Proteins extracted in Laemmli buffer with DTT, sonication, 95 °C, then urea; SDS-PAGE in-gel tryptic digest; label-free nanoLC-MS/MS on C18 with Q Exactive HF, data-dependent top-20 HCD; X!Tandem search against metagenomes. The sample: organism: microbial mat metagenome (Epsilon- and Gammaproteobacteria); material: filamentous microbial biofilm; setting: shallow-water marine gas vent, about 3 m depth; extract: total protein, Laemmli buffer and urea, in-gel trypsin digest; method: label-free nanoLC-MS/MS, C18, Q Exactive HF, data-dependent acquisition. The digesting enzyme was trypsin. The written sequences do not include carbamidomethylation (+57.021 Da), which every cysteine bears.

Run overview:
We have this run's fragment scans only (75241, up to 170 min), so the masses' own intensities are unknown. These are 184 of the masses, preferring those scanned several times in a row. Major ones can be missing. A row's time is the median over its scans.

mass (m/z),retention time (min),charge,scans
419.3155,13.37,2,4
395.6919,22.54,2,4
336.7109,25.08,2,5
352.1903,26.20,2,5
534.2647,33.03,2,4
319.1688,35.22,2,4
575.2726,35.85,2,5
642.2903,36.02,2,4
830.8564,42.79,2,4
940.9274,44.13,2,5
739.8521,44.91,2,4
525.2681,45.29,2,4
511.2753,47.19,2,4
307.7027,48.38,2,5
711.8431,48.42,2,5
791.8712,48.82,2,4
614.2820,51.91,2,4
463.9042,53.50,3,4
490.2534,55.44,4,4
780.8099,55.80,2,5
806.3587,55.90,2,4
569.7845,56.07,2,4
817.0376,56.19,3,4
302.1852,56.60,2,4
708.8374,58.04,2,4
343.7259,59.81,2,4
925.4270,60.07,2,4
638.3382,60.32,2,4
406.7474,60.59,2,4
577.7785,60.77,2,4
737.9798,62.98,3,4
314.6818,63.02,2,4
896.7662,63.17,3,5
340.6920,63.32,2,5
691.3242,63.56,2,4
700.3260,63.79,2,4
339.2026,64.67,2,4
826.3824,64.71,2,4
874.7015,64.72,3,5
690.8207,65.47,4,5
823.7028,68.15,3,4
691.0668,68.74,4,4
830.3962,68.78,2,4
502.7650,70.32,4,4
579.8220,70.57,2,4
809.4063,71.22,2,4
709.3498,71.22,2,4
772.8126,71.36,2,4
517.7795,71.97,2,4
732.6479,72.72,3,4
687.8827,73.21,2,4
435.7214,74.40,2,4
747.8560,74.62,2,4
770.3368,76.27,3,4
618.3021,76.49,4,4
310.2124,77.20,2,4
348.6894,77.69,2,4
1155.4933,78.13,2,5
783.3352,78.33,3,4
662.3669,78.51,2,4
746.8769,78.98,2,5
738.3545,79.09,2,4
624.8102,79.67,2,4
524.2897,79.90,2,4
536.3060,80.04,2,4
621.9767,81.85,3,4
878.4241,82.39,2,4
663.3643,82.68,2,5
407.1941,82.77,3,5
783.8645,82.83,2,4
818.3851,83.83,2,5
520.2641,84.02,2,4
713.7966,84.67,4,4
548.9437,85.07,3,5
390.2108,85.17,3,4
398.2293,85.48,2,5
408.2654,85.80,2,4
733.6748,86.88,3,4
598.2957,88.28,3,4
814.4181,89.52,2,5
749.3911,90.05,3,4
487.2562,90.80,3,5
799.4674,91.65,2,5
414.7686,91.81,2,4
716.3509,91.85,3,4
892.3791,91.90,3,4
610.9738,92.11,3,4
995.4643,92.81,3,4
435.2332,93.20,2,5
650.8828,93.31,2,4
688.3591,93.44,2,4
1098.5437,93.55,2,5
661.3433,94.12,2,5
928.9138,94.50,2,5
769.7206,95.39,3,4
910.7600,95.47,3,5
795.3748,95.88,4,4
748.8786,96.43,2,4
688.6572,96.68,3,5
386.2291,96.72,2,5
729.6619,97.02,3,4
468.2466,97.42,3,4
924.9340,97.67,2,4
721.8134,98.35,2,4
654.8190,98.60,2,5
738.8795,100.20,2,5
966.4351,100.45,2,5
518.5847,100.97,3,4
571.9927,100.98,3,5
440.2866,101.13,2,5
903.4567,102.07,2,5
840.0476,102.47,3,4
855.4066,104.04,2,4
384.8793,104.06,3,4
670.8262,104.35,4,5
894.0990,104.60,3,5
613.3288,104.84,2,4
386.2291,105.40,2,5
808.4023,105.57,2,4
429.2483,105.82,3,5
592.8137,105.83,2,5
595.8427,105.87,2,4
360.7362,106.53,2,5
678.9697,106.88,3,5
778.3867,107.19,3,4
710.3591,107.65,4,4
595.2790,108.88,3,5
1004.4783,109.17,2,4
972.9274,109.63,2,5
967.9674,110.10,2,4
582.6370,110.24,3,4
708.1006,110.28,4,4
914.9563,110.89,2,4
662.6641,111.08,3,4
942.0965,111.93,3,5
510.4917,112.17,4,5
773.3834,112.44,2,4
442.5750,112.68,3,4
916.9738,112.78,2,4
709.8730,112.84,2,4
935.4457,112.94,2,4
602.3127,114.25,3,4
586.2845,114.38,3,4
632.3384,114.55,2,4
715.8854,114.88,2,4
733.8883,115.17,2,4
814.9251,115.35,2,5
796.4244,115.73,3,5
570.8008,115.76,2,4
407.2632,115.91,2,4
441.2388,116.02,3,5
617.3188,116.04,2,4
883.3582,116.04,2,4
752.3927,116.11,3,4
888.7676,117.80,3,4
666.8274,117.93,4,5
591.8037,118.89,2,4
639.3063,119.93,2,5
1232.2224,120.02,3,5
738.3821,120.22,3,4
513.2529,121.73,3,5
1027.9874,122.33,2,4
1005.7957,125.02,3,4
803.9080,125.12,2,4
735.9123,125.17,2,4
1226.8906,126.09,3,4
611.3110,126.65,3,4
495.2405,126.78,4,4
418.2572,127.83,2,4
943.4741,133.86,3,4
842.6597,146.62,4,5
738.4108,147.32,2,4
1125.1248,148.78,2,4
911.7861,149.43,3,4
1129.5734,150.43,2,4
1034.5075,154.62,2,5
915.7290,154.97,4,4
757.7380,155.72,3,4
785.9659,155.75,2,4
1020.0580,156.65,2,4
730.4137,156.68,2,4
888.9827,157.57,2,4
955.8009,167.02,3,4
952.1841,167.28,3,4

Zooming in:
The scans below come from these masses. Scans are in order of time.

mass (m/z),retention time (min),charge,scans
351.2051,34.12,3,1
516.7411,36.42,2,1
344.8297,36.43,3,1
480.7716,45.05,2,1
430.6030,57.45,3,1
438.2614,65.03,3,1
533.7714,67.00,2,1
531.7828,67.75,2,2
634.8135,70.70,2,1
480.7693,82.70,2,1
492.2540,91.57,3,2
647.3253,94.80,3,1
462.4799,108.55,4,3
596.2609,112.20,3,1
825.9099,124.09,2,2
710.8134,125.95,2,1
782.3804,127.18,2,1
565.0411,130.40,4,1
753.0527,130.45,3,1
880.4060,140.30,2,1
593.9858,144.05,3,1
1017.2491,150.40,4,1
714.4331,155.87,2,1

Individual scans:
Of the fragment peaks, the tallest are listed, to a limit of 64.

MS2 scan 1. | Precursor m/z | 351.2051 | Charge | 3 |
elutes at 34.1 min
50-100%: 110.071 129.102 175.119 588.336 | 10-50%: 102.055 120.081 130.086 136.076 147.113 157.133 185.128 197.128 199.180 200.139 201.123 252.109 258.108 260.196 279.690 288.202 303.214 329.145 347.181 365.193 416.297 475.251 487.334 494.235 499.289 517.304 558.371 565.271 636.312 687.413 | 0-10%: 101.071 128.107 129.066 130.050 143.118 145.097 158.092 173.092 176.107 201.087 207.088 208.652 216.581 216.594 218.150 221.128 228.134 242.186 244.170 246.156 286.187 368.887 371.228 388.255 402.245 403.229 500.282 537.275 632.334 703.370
Peaks accounted for:
102.06 Imm-E
110.07 Imm-H
157.13 int(AI-CO)
158.09 y1-NH3
173.09 int(EA-CO)
175.12 y1
185.13 int(AI)
200.14 y3-NH3^2+
201.09 int(EA)
208.65 y3^2+
228.13 int(NI)
242.19 int(IK)
244.17 y4^2+
252.11 b2
279.69 y5^2+
286.19 y2-NH3
303.21 y2
347.18 b3-H2O
365.19 b3
416.30 y3
487.33 y4
494.24 b4
537.28 a5
558.37 y5
565.27 b5
636.31 b6
687.41 y6
Best match: HNIEAAIKR (very high, 99%)

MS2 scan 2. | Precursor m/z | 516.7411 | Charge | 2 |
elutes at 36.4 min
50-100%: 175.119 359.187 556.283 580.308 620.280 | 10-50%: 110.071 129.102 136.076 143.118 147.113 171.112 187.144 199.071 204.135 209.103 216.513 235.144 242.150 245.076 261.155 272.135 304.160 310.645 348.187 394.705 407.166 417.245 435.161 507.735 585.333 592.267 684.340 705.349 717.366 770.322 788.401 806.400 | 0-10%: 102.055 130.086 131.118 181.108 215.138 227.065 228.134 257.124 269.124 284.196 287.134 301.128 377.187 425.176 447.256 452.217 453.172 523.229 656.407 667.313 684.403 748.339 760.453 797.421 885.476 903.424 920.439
Peaks accounted for:
102.06 a1
110.07 Imm-H
136.08 Imm-Y
175.12 y1
181.11 int(AH-CO)
209.10 int(AH)
227.07 b2-H2O
245.08 b2
287.13 y2-NH3
301.13 int(HY)
304.16 y2
359.19 y5^2+
394.71 y6^2+
417.25 y3
425.18 a4
435.16 b4-H2O
452.22 y7^2+
453.17 b4
507.74 prec-H2O^2+
580.31 y4
717.37 y5
788.40 y6
903.42 y7
Best match: EDAHYLER (very high, 99%)

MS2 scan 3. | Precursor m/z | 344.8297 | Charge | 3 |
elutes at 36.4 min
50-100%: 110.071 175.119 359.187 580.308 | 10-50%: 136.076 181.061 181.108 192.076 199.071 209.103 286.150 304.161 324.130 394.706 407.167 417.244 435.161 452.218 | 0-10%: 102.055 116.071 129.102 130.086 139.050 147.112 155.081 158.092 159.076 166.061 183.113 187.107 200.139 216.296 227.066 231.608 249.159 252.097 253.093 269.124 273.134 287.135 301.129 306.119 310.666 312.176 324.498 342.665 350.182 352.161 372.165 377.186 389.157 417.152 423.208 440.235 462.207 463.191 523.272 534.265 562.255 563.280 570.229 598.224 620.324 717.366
The same neutral mass as scan 2, at another charge and at about the same time. Shared peaks include that scan's y1, y2, y3, y4, y5, y5^2+, y6^2+ and y7^2+.
Peaks accounted for:
102.06 a1
110.07 Imm-H
136.08 Imm-Y
158.09 y1-NH3
175.12 y1
181.11 int(AH-CO)
209.10 int(AH)
227.07 b2-H2O
273.13 int(HY-CO)
286.15 y2-H2O
287.14 y2-NH3
301.13 int(HY)
304.16 y2
324.13 int(DAH)
350.18 y5-H2O^2+
359.19 y5^2+
372.17 int(AHY)
394.71 y6^2+
417.24 y3
435.16 b4-H2O
452.22 y7^2+
563.28 y4-NH3
580.31 y4
598.22 b5-H2O
717.37 y5
Best match: EDAHYLER (very high, 99%)

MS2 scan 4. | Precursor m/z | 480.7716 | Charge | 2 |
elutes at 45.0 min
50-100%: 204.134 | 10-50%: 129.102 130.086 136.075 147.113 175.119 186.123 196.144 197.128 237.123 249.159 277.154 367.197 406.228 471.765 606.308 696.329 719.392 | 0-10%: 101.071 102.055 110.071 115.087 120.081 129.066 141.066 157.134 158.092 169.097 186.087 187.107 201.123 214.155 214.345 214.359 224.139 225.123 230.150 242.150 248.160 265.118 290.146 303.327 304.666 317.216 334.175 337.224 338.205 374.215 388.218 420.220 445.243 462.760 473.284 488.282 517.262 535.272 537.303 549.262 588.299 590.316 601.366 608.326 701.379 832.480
Peaks accounted for:
101.07 a1
102.06 Imm-E
129.10 y1-H2O
130.09 y1-NH3
147.11 y1
214.16 a2
224.14 b2-H2O
225.12 b2-NH3
230.15 y2-H2O
242.15 b2
248.16 y2
337.22 b3-H2O
338.21 b3-NH3
388.22 y4-H2O
406.23 y4
471.77 prec-H2O^2+
517.26 y5-H2O
535.27 y5
537.30 b5-H2O
588.30 y6-H2O
606.31 y6
701.38 y7-H2O
719.39 y7
832.48 y8
Best match: QLLAEGTTK (very high, 99%)

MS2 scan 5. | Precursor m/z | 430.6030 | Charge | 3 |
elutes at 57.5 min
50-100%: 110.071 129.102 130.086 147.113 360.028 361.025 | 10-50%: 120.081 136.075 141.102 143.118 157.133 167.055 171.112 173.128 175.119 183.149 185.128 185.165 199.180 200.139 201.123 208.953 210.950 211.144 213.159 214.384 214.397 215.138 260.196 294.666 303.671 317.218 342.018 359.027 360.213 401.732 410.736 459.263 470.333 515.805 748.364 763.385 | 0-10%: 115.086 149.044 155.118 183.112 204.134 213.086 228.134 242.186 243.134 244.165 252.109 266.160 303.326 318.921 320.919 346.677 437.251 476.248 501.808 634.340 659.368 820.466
Peaks accounted for:
110.07 Imm-H
129.10 y1-H2O
130.09 y1-NH3
147.11 y1
242.19 y2-H2O
260.20 y2
266.16 b2
294.67 b5-H2O^2+
303.67 b5^2+
360.21 b6^2+
401.73 b7-H2O^2+
410.74 b7^2+
459.26 b8^2+
470.33 y4
515.81 b9^2+
820.47 b7
Best match: HKKPDLTPLLK (low, 50%); HKKPDLTPLIK (low, 50%)

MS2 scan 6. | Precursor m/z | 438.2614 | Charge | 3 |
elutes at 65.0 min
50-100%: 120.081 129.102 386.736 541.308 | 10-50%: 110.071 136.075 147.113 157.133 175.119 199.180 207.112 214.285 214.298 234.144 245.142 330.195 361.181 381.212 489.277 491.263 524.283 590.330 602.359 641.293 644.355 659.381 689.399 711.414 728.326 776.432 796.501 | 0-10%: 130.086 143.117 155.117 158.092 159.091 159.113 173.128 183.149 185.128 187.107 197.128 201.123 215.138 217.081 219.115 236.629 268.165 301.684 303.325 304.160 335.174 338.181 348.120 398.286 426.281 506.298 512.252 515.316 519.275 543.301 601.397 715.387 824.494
Peaks accounted for:
158.09 y1-NH3
175.12 y1
236.63 y4-NH3^2+
245.14 y4^2+
301.68 y5^2+
304.16 y2
330.20 y6^2+
361.18 y3
386.74 y7^2+
398.29 a4
426.28 b4
489.28 y4
524.28 b5-NH3
541.31 b5
602.36 y5
659.38 y6
711.41 b7
796.50 a8
824.49 b8
Best match: RLGVDLGLKGER (very high, 99%)

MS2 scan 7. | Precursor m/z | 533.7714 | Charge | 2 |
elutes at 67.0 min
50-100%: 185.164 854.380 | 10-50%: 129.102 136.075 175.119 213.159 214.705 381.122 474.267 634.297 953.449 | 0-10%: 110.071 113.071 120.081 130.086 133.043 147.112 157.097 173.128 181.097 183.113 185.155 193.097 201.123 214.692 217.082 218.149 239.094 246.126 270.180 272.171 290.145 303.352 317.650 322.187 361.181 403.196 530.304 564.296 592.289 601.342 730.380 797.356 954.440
Peaks accounted for:
129.10 int(VG-CO)
133.04 Imm-C(cam)
136.08 Imm-Y
157.10 int(VG)
175.12 y1
185.16 a2
213.16 b2
270.18 b3
290.15 y2
317.65 y5^2+
361.18 y3
381.12 int(GYC)
474.27 y4
634.30 y5
797.36 y6
854.38 y7
953.45 y8
Best match: IVGYCIADR (very high, 99%)

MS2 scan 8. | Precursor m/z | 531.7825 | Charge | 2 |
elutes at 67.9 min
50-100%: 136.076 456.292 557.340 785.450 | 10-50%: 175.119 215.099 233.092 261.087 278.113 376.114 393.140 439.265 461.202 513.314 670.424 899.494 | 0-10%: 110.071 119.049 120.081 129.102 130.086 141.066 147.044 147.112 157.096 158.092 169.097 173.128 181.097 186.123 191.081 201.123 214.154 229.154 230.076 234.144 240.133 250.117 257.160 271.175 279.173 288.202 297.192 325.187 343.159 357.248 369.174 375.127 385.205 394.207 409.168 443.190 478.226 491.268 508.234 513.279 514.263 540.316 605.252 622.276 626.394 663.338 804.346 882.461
Peaks accounted for:
136.08 Imm-Y
158.09 y1-NH3
169.10 int(PA)
175.12 y1
230.08 int(ND)
250.12 a2
261.09 b2-NH3
271.18 y2-NH3
278.11 b2
279.17 y5^2+
288.20 y2
343.16 int(NDI)
375.13 b3-H2O
376.11 b3-NH3
393.14 b3
439.27 y4-NH3
456.29 y4
540.32 y5-NH3
557.34 y5
670.42 y6
785.45 y7
882.46 y8-NH3
899.49 y8
Best match: YNDITPALR (very high, 99%)

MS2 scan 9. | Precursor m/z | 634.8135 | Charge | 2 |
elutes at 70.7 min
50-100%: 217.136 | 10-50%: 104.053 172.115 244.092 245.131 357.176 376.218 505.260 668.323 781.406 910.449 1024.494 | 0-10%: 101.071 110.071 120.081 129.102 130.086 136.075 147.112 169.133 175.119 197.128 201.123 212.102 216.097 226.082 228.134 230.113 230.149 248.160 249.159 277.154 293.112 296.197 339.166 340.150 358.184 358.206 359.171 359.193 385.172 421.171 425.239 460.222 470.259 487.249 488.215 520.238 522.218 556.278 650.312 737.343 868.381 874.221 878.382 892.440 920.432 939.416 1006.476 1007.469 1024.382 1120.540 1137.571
Peaks accounted for:
101.07 Imm-Q
104.05 Imm-M
129.10 y1-H2O
130.09 y1-NH3
136.08 Imm-Y
147.11 y1
212.10 int(QT-H2O)
216.10 int(NE-CO)
217.14 a2
226.08 int(NE-H2O)
228.13 int(LN)
230.11 int(QT)
230.15 y2-H2O
244.09 int(NE)
245.13 b2
248.16 y2
249.16 int(IY-CO)
277.15 int(IY)
293.11 int(YE)
339.17 int(LNE-H2O)
357.18 int(LNE)
358.21 y3-H2O
359.17 b3
359.19 y3-NH3
376.22 y3
421.17 int(YEQ)
460.22 a4
470.26 int(LNEI)
487.25 y4-H2O
488.22 b4
505.26 y4
520.24 int(NEIY)
522.22 int(YEQT)
650.31 y5-H2O
668.32 y5
781.41 y6
892.44 y7-H2O
910.45 y7
1006.48 y8-H2O
1007.47 y8-NH3
1024.49 y8
1120.54 y9-NH3
1137.57 y9
Best match: MLNEIYEQTK (very high, 99%)

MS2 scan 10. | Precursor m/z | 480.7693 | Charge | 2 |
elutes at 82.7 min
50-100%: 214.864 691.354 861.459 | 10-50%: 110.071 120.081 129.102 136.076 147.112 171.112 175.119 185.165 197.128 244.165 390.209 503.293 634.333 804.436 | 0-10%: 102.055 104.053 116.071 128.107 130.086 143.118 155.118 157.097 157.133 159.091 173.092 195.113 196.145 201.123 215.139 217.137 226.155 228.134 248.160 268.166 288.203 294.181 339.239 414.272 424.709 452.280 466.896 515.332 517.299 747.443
Peaks accounted for:
104.05 Imm-M
129.10 a2
143.12 int(GL-CO)
157.10 b2
171.11 int(GL)
175.12 y1
201.12 int(IS)
228.13 int(GLG)
390.21 y4
503.29 y5
634.33 y6
691.35 y7
804.44 y8
861.46 y9
Best match: VGLGMISGAR (very high, 99%)

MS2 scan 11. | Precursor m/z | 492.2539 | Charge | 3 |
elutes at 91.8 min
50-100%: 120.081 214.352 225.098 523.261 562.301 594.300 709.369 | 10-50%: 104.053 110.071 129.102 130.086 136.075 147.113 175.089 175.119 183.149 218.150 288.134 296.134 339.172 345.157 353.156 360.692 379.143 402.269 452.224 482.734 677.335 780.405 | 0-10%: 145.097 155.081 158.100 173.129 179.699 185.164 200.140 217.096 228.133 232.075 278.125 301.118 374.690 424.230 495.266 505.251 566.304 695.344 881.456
Peaks accounted for:
110.07 Imm-H
120.08 Imm-F
129.10 y1-H2O
130.09 y1-NH3
147.11 y1
200.14 y2-H2O
218.15 y2
225.10 b2
228.13 int(AGV)
232.08 int(CA)
278.13 b3-H2O
296.13 b3
339.17 b8-H2O^2+
345.16 int(CAL)
353.16 b4
374.69 b9-H2O^2+
379.14 int(AFC)
402.27 y4
424.23 a5
452.22 b5
495.27 a6
505.25 b6-H2O
523.26 b6
562.30 y5
566.30 a7
594.30 b7
677.34 b8-H2O
695.34 b8
709.37 y6
780.41 y7
881.46 y8
Best match: SHAGVAATAFCALAK (very high, 99%)

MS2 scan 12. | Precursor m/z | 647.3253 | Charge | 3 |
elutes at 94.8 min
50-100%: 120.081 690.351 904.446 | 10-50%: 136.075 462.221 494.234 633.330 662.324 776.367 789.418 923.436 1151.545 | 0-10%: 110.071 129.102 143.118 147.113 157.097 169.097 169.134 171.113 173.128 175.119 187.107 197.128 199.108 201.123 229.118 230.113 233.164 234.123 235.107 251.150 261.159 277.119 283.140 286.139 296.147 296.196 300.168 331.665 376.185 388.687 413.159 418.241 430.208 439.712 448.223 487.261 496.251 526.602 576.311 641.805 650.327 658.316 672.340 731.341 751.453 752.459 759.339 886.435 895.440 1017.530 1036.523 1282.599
Peaks accounted for:
110.07 Imm-H
120.08 Imm-F
129.10 y1-H2O
147.11 y1
157.10 int(VG)
169.10 int(PA)
201.12 int(LD-CO)
229.12 int(LD)
230.11 int(GAT)
233.16 int(FL-CO)
251.15 b2
261.16 int(FL)
283.14 int(PAN)
296.15 b6^2+
331.67 b7^2+
376.19 int(FLD)
388.69 b8^2+
430.21 int(PANF)
462.22 b9^2+
494.23 b5
658.32 int(PANFLD)
662.32 b7
759.34 b8-NH3
776.37 b8
886.44 y10-H2O
895.44 a9
923.44 b9
1017.53 y11
1036.52 b10
1151.55 b11
Best match: LHGGEPANFLDVGGGATAEK (high, 90%)

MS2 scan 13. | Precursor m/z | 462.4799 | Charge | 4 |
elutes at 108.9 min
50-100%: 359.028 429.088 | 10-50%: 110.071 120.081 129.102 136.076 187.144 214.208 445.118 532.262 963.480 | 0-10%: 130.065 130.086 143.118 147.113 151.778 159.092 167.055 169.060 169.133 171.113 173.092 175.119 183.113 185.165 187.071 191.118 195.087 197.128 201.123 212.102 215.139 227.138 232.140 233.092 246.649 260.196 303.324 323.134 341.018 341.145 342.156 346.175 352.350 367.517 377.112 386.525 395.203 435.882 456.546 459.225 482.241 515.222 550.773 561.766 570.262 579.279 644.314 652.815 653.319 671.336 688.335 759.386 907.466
Peaks accounted for:
110.07 Imm-H
120.08 Imm-F
136.08 Imm-Y
169.06 b2-H2O
175.12 y1
187.07 b2
232.14 y2
341.15 b4-H2O
342.16 int(FGH)
367.52 y9^3+
386.53 y10^3+
395.20 y3
459.23 y12^3+
482.24 y8^2+
532.26 y4
550.77 y9^2+
579.28 y10^2+
652.82 y11^2+
653.32 y11^2+ 13C
688.34 y12^2+
759.39 y6
963.48 y8
Best match: EGATIAFGHGFNIHYGR (very high, 99%)

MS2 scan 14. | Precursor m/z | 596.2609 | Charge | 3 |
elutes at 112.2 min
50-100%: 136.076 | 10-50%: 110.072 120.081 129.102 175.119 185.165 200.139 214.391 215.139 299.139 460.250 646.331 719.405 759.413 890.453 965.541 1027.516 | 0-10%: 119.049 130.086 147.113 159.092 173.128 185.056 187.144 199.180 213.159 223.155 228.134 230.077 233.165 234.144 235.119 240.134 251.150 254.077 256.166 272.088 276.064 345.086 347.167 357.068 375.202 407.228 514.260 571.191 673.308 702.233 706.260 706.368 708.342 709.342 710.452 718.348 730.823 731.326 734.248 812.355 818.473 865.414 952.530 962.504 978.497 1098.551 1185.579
Peaks accounted for:
110.07 Imm-H
136.08 Imm-Y
159.09 Imm-W
175.12 y1
276.06 int(DC)
299.14 a2
347.17 y3
460.25 y4
514.26 y8^2+
646.33 y5
673.31 y11^2+
730.82 y12^2+
731.33 y12^2+ 13C
759.41 y6
812.36 y13^2+
890.45 y7
1027.52 y8
1098.55 y9
1185.58 y10
Best match: YYDCSAHMLWIGDR (very high, 99%)

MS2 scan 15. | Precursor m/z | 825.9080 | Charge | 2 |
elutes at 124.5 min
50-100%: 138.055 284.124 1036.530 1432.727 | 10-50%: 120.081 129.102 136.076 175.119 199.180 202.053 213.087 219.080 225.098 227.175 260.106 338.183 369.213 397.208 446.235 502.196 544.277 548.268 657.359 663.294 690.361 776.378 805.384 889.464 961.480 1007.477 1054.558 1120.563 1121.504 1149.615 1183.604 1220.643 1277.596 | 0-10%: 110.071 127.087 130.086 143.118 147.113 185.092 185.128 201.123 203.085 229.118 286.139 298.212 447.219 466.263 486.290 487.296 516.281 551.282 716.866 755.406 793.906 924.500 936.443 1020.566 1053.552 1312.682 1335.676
Peaks accounted for:
120.08 Imm-F
129.10 y1-H2O
130.09 y1-NH3
147.11 y1
219.08 b2
284.12 int(PDA)
397.21 int(PDAI)
447.22 y4
502.20 b5
544.28 int(PDAIF)
548.27 y5
551.28 b6-CH4SO
657.36 int(PDAIFI)
663.29 y6
716.87 y13^2+
776.38 y7
793.91 prec-CH4SO^2+
889.46 y8
1036.53 y9
1149.62 y10
1220.64 y11
1335.68 y12
1432.73 y13
Best match: AM(ox)PDAIFIIDTGNEK (very high, 99%)

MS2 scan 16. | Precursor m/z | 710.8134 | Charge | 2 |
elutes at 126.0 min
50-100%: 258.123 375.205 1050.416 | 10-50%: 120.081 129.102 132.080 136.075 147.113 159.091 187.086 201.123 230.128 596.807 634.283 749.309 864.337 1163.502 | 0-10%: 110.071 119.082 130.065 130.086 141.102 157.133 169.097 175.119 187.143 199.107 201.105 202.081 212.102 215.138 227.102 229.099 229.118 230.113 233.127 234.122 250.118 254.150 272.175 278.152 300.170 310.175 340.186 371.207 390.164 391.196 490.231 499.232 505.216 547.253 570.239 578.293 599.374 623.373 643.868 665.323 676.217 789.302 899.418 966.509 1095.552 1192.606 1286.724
Peaks accounted for:
129.10 y1-H2O
130.09 y1-NH3
147.11 y1
159.09 Imm-W
201.11 int(PM-CO)
229.10 int(PM)
230.13 a2
258.12 b2
272.18 int(WI-CO)
278.15 y2
300.17 int(WI)
371.21 b3
375.21 y3
490.23 y4
547.25 y5
634.28 y6
749.31 y7
864.34 y8
1050.42 y9
1163.50 y10
Best match: AWIWDDSGDPMK (very high, 99%)

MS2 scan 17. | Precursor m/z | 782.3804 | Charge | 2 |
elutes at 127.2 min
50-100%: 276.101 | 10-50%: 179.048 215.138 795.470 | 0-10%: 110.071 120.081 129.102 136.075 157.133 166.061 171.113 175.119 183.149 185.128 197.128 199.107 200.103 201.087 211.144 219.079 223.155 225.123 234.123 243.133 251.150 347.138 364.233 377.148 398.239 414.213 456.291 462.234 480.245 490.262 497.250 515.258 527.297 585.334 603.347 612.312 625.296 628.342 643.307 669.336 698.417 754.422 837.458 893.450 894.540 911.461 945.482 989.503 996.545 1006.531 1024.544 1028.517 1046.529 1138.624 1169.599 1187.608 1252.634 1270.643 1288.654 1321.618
Peaks accounted for:
110.07 Imm-H
136.08 Imm-Y
171.11 int(LG)
179.05 y1
199.11 int(PT)
215.14 a2
223.16 int(IH-CO)
225.12 b2-H2O
243.13 b2
251.15 int(IH)
276.10 y2
364.23 int(IHL)
377.15 y3
414.21 int(YIH)
480.25 b5-H2O
515.26 int(TYIH)
527.30 int(YIHL)
612.31 int(PTYIH)
643.31 b6-H2O
893.45 b8-H2O
911.46 b8
996.55 a9
1006.53 b9-H2O
1024.54 b9
1169.60 b10-H2O
1187.61 b10
1270.64 b11-H2O
1288.65 b11
1321.62 y11
Best match: ELGPTYIHLYTPC (very high, 99%)

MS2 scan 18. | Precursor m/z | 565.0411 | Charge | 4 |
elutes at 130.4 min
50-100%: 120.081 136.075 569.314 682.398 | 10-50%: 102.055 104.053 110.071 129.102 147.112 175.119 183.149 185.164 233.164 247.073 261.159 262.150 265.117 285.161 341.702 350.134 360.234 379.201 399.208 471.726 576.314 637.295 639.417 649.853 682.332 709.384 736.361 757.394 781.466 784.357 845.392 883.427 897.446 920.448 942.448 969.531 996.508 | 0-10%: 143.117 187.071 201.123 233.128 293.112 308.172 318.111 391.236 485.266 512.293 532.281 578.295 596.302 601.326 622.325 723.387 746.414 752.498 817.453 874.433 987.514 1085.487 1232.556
Peaks accounted for:
102.06 Imm-E
104.05 Imm-M
110.07 Imm-H
120.08 Imm-F
136.08 Imm-Y
175.12 y1
187.07 int(EG)
233.16 a2
261.16 b2
262.15 y2
265.12 int(YE-CO)
285.16 y5^2+
293.11 int(YE)
308.17 int(LGH)
318.11 int(EGM)
350.13 int(YEG)
391.24 y7^2+
399.21 y3
485.27 y9^2+
512.29 y4
569.31 y5
736.36 y13-H2O^2+
781.47 y7
897.45 b8
942.45 y17^2+
969.53 y9
996.51 b9
Best match: LFLGHAEEVYEGMLVGIHSR (moderate, 75%); LFLGHAEEVYEGMVLGIHSR (very low, 25%)

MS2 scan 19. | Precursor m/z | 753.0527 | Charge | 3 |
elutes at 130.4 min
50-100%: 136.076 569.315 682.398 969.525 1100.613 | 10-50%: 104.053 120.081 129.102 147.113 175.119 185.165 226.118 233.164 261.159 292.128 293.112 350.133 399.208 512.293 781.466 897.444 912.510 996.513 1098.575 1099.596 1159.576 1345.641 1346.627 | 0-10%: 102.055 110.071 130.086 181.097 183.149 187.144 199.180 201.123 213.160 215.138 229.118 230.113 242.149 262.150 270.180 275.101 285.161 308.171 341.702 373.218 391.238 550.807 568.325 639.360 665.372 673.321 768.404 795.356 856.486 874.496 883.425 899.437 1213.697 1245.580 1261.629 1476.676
Peaks accounted for:
102.06 Imm-E
104.05 Imm-M
110.07 Imm-H
120.08 Imm-F
136.08 Imm-Y
175.12 y1
185.17 int(VL-CO)
201.12 int(EV-CO)
213.16 int(VL)
229.12 int(EV)
233.16 a2
261.16 b2
262.15 y2
270.18 int(VLG)
275.10 int(YE-H2O)
285.16 y5^2+
293.11 int(YE)
308.17 int(LGH)
341.70 y6^2+
350.13 int(YEG)
391.24 y7^2+
399.21 y3
512.29 y4
568.33 b5
569.32 y5
639.36 b6
665.37 y6-NH3
673.32 b12^2+
682.40 y6
768.40 b7
781.47 y7
897.44 b8
912.51 y8
969.53 y9
996.51 b9
1098.58 y10
1159.58 b10
1261.63 y11
1345.64 b12
1476.68 b13
Best match: LFLGHAEEVYEGMVLGIHSR (low, 50%); LFLGHAEEVYEGMLVGIHSR (very low, 25%)

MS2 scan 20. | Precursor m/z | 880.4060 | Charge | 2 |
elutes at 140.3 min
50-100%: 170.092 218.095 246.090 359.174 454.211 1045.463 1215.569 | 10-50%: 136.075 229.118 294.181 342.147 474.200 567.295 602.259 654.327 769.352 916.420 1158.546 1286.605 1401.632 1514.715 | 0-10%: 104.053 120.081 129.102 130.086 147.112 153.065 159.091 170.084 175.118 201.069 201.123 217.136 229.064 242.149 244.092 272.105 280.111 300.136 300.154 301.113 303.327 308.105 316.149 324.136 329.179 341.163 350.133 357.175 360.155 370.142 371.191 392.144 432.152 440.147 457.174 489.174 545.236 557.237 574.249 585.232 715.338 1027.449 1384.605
Peaks accounted for:
104.05 Imm-M
120.08 Imm-F
129.10 y1-H2O
130.09 y1-NH3
147.11 y1
201.12 int(SL)
218.10 a2
229.06 b2-NH3
229.12 int(LD)
242.15 int(AGI)
244.09 int(DAG)
246.09 b2
280.11 int(CF-CO)
294.18 y2
300.15 int(LDA)
308.11 int(CF)
316.15 int(DSL)
341.16 b3-H2O
342.15 b3-NH3
350.13 int(FDS)
357.18 int(LDAG)
359.17 b3
360.16 int(MLD)
371.19 int(AGIE)
392.14 int(EFD)
454.21 y3
457.17 b4-NH3
474.20 b4
545.24 b5
567.30 y4
585.23 b6-NH3
602.26 b6
654.33 y5
715.34 b7
769.35 y6
916.42 y7
1027.45 y8-H2O
1045.46 y8
1158.55 y9
1215.57 y10
1286.61 y11
1384.61 y12-NH3
1401.63 y12
1514.72 y13
Best match: NMLDAGIEFDSLCFK (very high, 99%)

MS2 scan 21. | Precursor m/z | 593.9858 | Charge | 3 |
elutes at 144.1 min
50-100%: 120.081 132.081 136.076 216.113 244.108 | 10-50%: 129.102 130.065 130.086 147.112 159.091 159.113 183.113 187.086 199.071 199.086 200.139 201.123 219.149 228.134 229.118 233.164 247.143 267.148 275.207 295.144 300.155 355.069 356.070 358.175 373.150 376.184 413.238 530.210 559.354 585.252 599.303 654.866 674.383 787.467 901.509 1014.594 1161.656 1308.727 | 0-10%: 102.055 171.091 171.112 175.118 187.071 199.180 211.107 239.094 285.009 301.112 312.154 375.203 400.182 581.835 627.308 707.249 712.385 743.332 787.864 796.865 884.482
Peaks accounted for:
102.06 Imm-E
120.08 Imm-F
129.10 y1-H2O
130.09 y1-NH3
147.11 y1
159.09 Imm-W
187.07 int(DA)
200.14 int(LN-CO)
201.12 int(EV-CO)
211.11 int(EV-H2O)
216.11 a2
219.15 int(VF-CO)
228.13 int(LN)
229.12 int(EV)
244.11 b2
247.14 int(VF)
267.15 int(FF-CO)
275.21 y2
295.14 int(FF)
300.16 int(IDA)
301.11 int(DAN)
358.18 int(EVF-H2O)
373.15 b3
375.20 int(FLN)
376.18 int(EVF)
400.18 int(DANV)
559.35 y5
654.87 y11^2+
674.38 y6
787.47 y7
884.48 y8-NH3
901.51 y8
1014.59 y9
1161.66 y10
1308.73 y11
Best match: GWEVFFLNIDANVKK (very high, 99%)

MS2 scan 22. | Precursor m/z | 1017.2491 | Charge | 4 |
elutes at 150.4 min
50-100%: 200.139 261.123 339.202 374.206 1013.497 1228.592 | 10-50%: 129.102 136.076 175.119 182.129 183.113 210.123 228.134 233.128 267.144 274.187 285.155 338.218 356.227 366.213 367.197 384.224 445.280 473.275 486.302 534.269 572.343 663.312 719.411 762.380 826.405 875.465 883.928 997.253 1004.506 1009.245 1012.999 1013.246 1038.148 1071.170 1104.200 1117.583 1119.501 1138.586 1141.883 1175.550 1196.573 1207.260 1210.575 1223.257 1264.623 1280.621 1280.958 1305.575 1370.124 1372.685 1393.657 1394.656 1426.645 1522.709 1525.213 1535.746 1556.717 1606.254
Peaks accounted for:
136.08 Imm-Y
175.12 y1
200.14 a2
210.12 b2-H2O
228.13 b2
267.14 b3-H2O
274.19 y2
285.16 b3
356.23 a4
366.21 b4-H2O
367.20 b4-NH3
374.21 int(PYI)
384.22 b4
473.28 int(VPYI)
534.27 y4
663.31 y5
762.38 y6
875.47 y7
1004.51 y8
1013.00 prec-NH3^4+
1013.25 prec-NH3^4+ 13C
1013.50 prec-NH3^4+ 13C2
1117.58 y9
1175.55 y19^2+
Best match: QVGVPYIVIFLN(deam)KEDQLDDEDKEEMLELVEMEVR (moderate, 70%); QVGVPYIVIFLNKEDQLDDEDKEEMLELVEMEVR with an M+1 precursor (very low, 10%); QVGVPYIVIFLNKEDQ(deam)LDDEDKEEMLELVEMEVR (very low, 5%)

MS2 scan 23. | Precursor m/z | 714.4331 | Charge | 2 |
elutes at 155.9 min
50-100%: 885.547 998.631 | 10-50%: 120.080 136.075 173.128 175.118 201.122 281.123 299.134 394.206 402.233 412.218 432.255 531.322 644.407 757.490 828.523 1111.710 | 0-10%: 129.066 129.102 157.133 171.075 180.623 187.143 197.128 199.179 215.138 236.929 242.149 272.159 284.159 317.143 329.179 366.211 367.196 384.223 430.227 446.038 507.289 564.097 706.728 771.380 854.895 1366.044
Peaks accounted for:
129.07 b2
173.13 int(LS-CO)
175.12 y1
187.14 int(TI-CO)
197.13 int(TI-H2O)
201.12 int(LS)
215.14 int(TI)
242.15 int(IGA)
299.13 b4-H2O
317.14 b4
402.23 a5
412.22 b5-H2O
430.23 b5
432.26 y4
531.32 y5
644.41 y6
757.49 y7
828.52 y8
885.55 y9
998.63 y10
1111.71 y11
Best match: AGSTIIGALLVGLSR (very high, 99%)

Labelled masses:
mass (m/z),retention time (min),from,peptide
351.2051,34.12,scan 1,HNIEAAIKR
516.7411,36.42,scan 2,EDAHYLER
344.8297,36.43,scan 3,EDAHYLER
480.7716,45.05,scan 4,QLLAEGTTK
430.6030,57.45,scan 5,HKKPDLTPLLK (I or L uncertain)
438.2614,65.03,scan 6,RLGVDLGLKGER
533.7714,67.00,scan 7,IVGYCIADR
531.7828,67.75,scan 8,YNDITPALR
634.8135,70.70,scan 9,MLNEIYEQTK
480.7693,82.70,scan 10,VGLGMISGAR
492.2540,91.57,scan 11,SHAGVAATAFCALAK
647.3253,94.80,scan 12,LHGGEPANFLDVGGGATAEK
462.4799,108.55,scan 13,EGATIAFGHGFNIHYGR
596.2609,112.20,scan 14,YYDCSAHMLWIGDR
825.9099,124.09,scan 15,AM(ox)PDAIFIIDTGNEK
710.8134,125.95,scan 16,AWIWDDSGDPMK
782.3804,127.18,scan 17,ELGPTYIHLYTPC
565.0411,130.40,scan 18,LFLGHAEEVYEGMLVGIHSR (uncertain)
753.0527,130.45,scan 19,LFLGHAEEVYEGMVLGIHSR (uncertain)
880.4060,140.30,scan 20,NMLDAGIEFDSLCFK
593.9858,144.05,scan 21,GWEVFFLNIDANVKK
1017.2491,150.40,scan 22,QVGVPYIVIFLN(deam)KEDQLDDEDKEEMLELVEMEVR (uncertain)
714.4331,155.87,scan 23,AGSTIIGALLVGLSR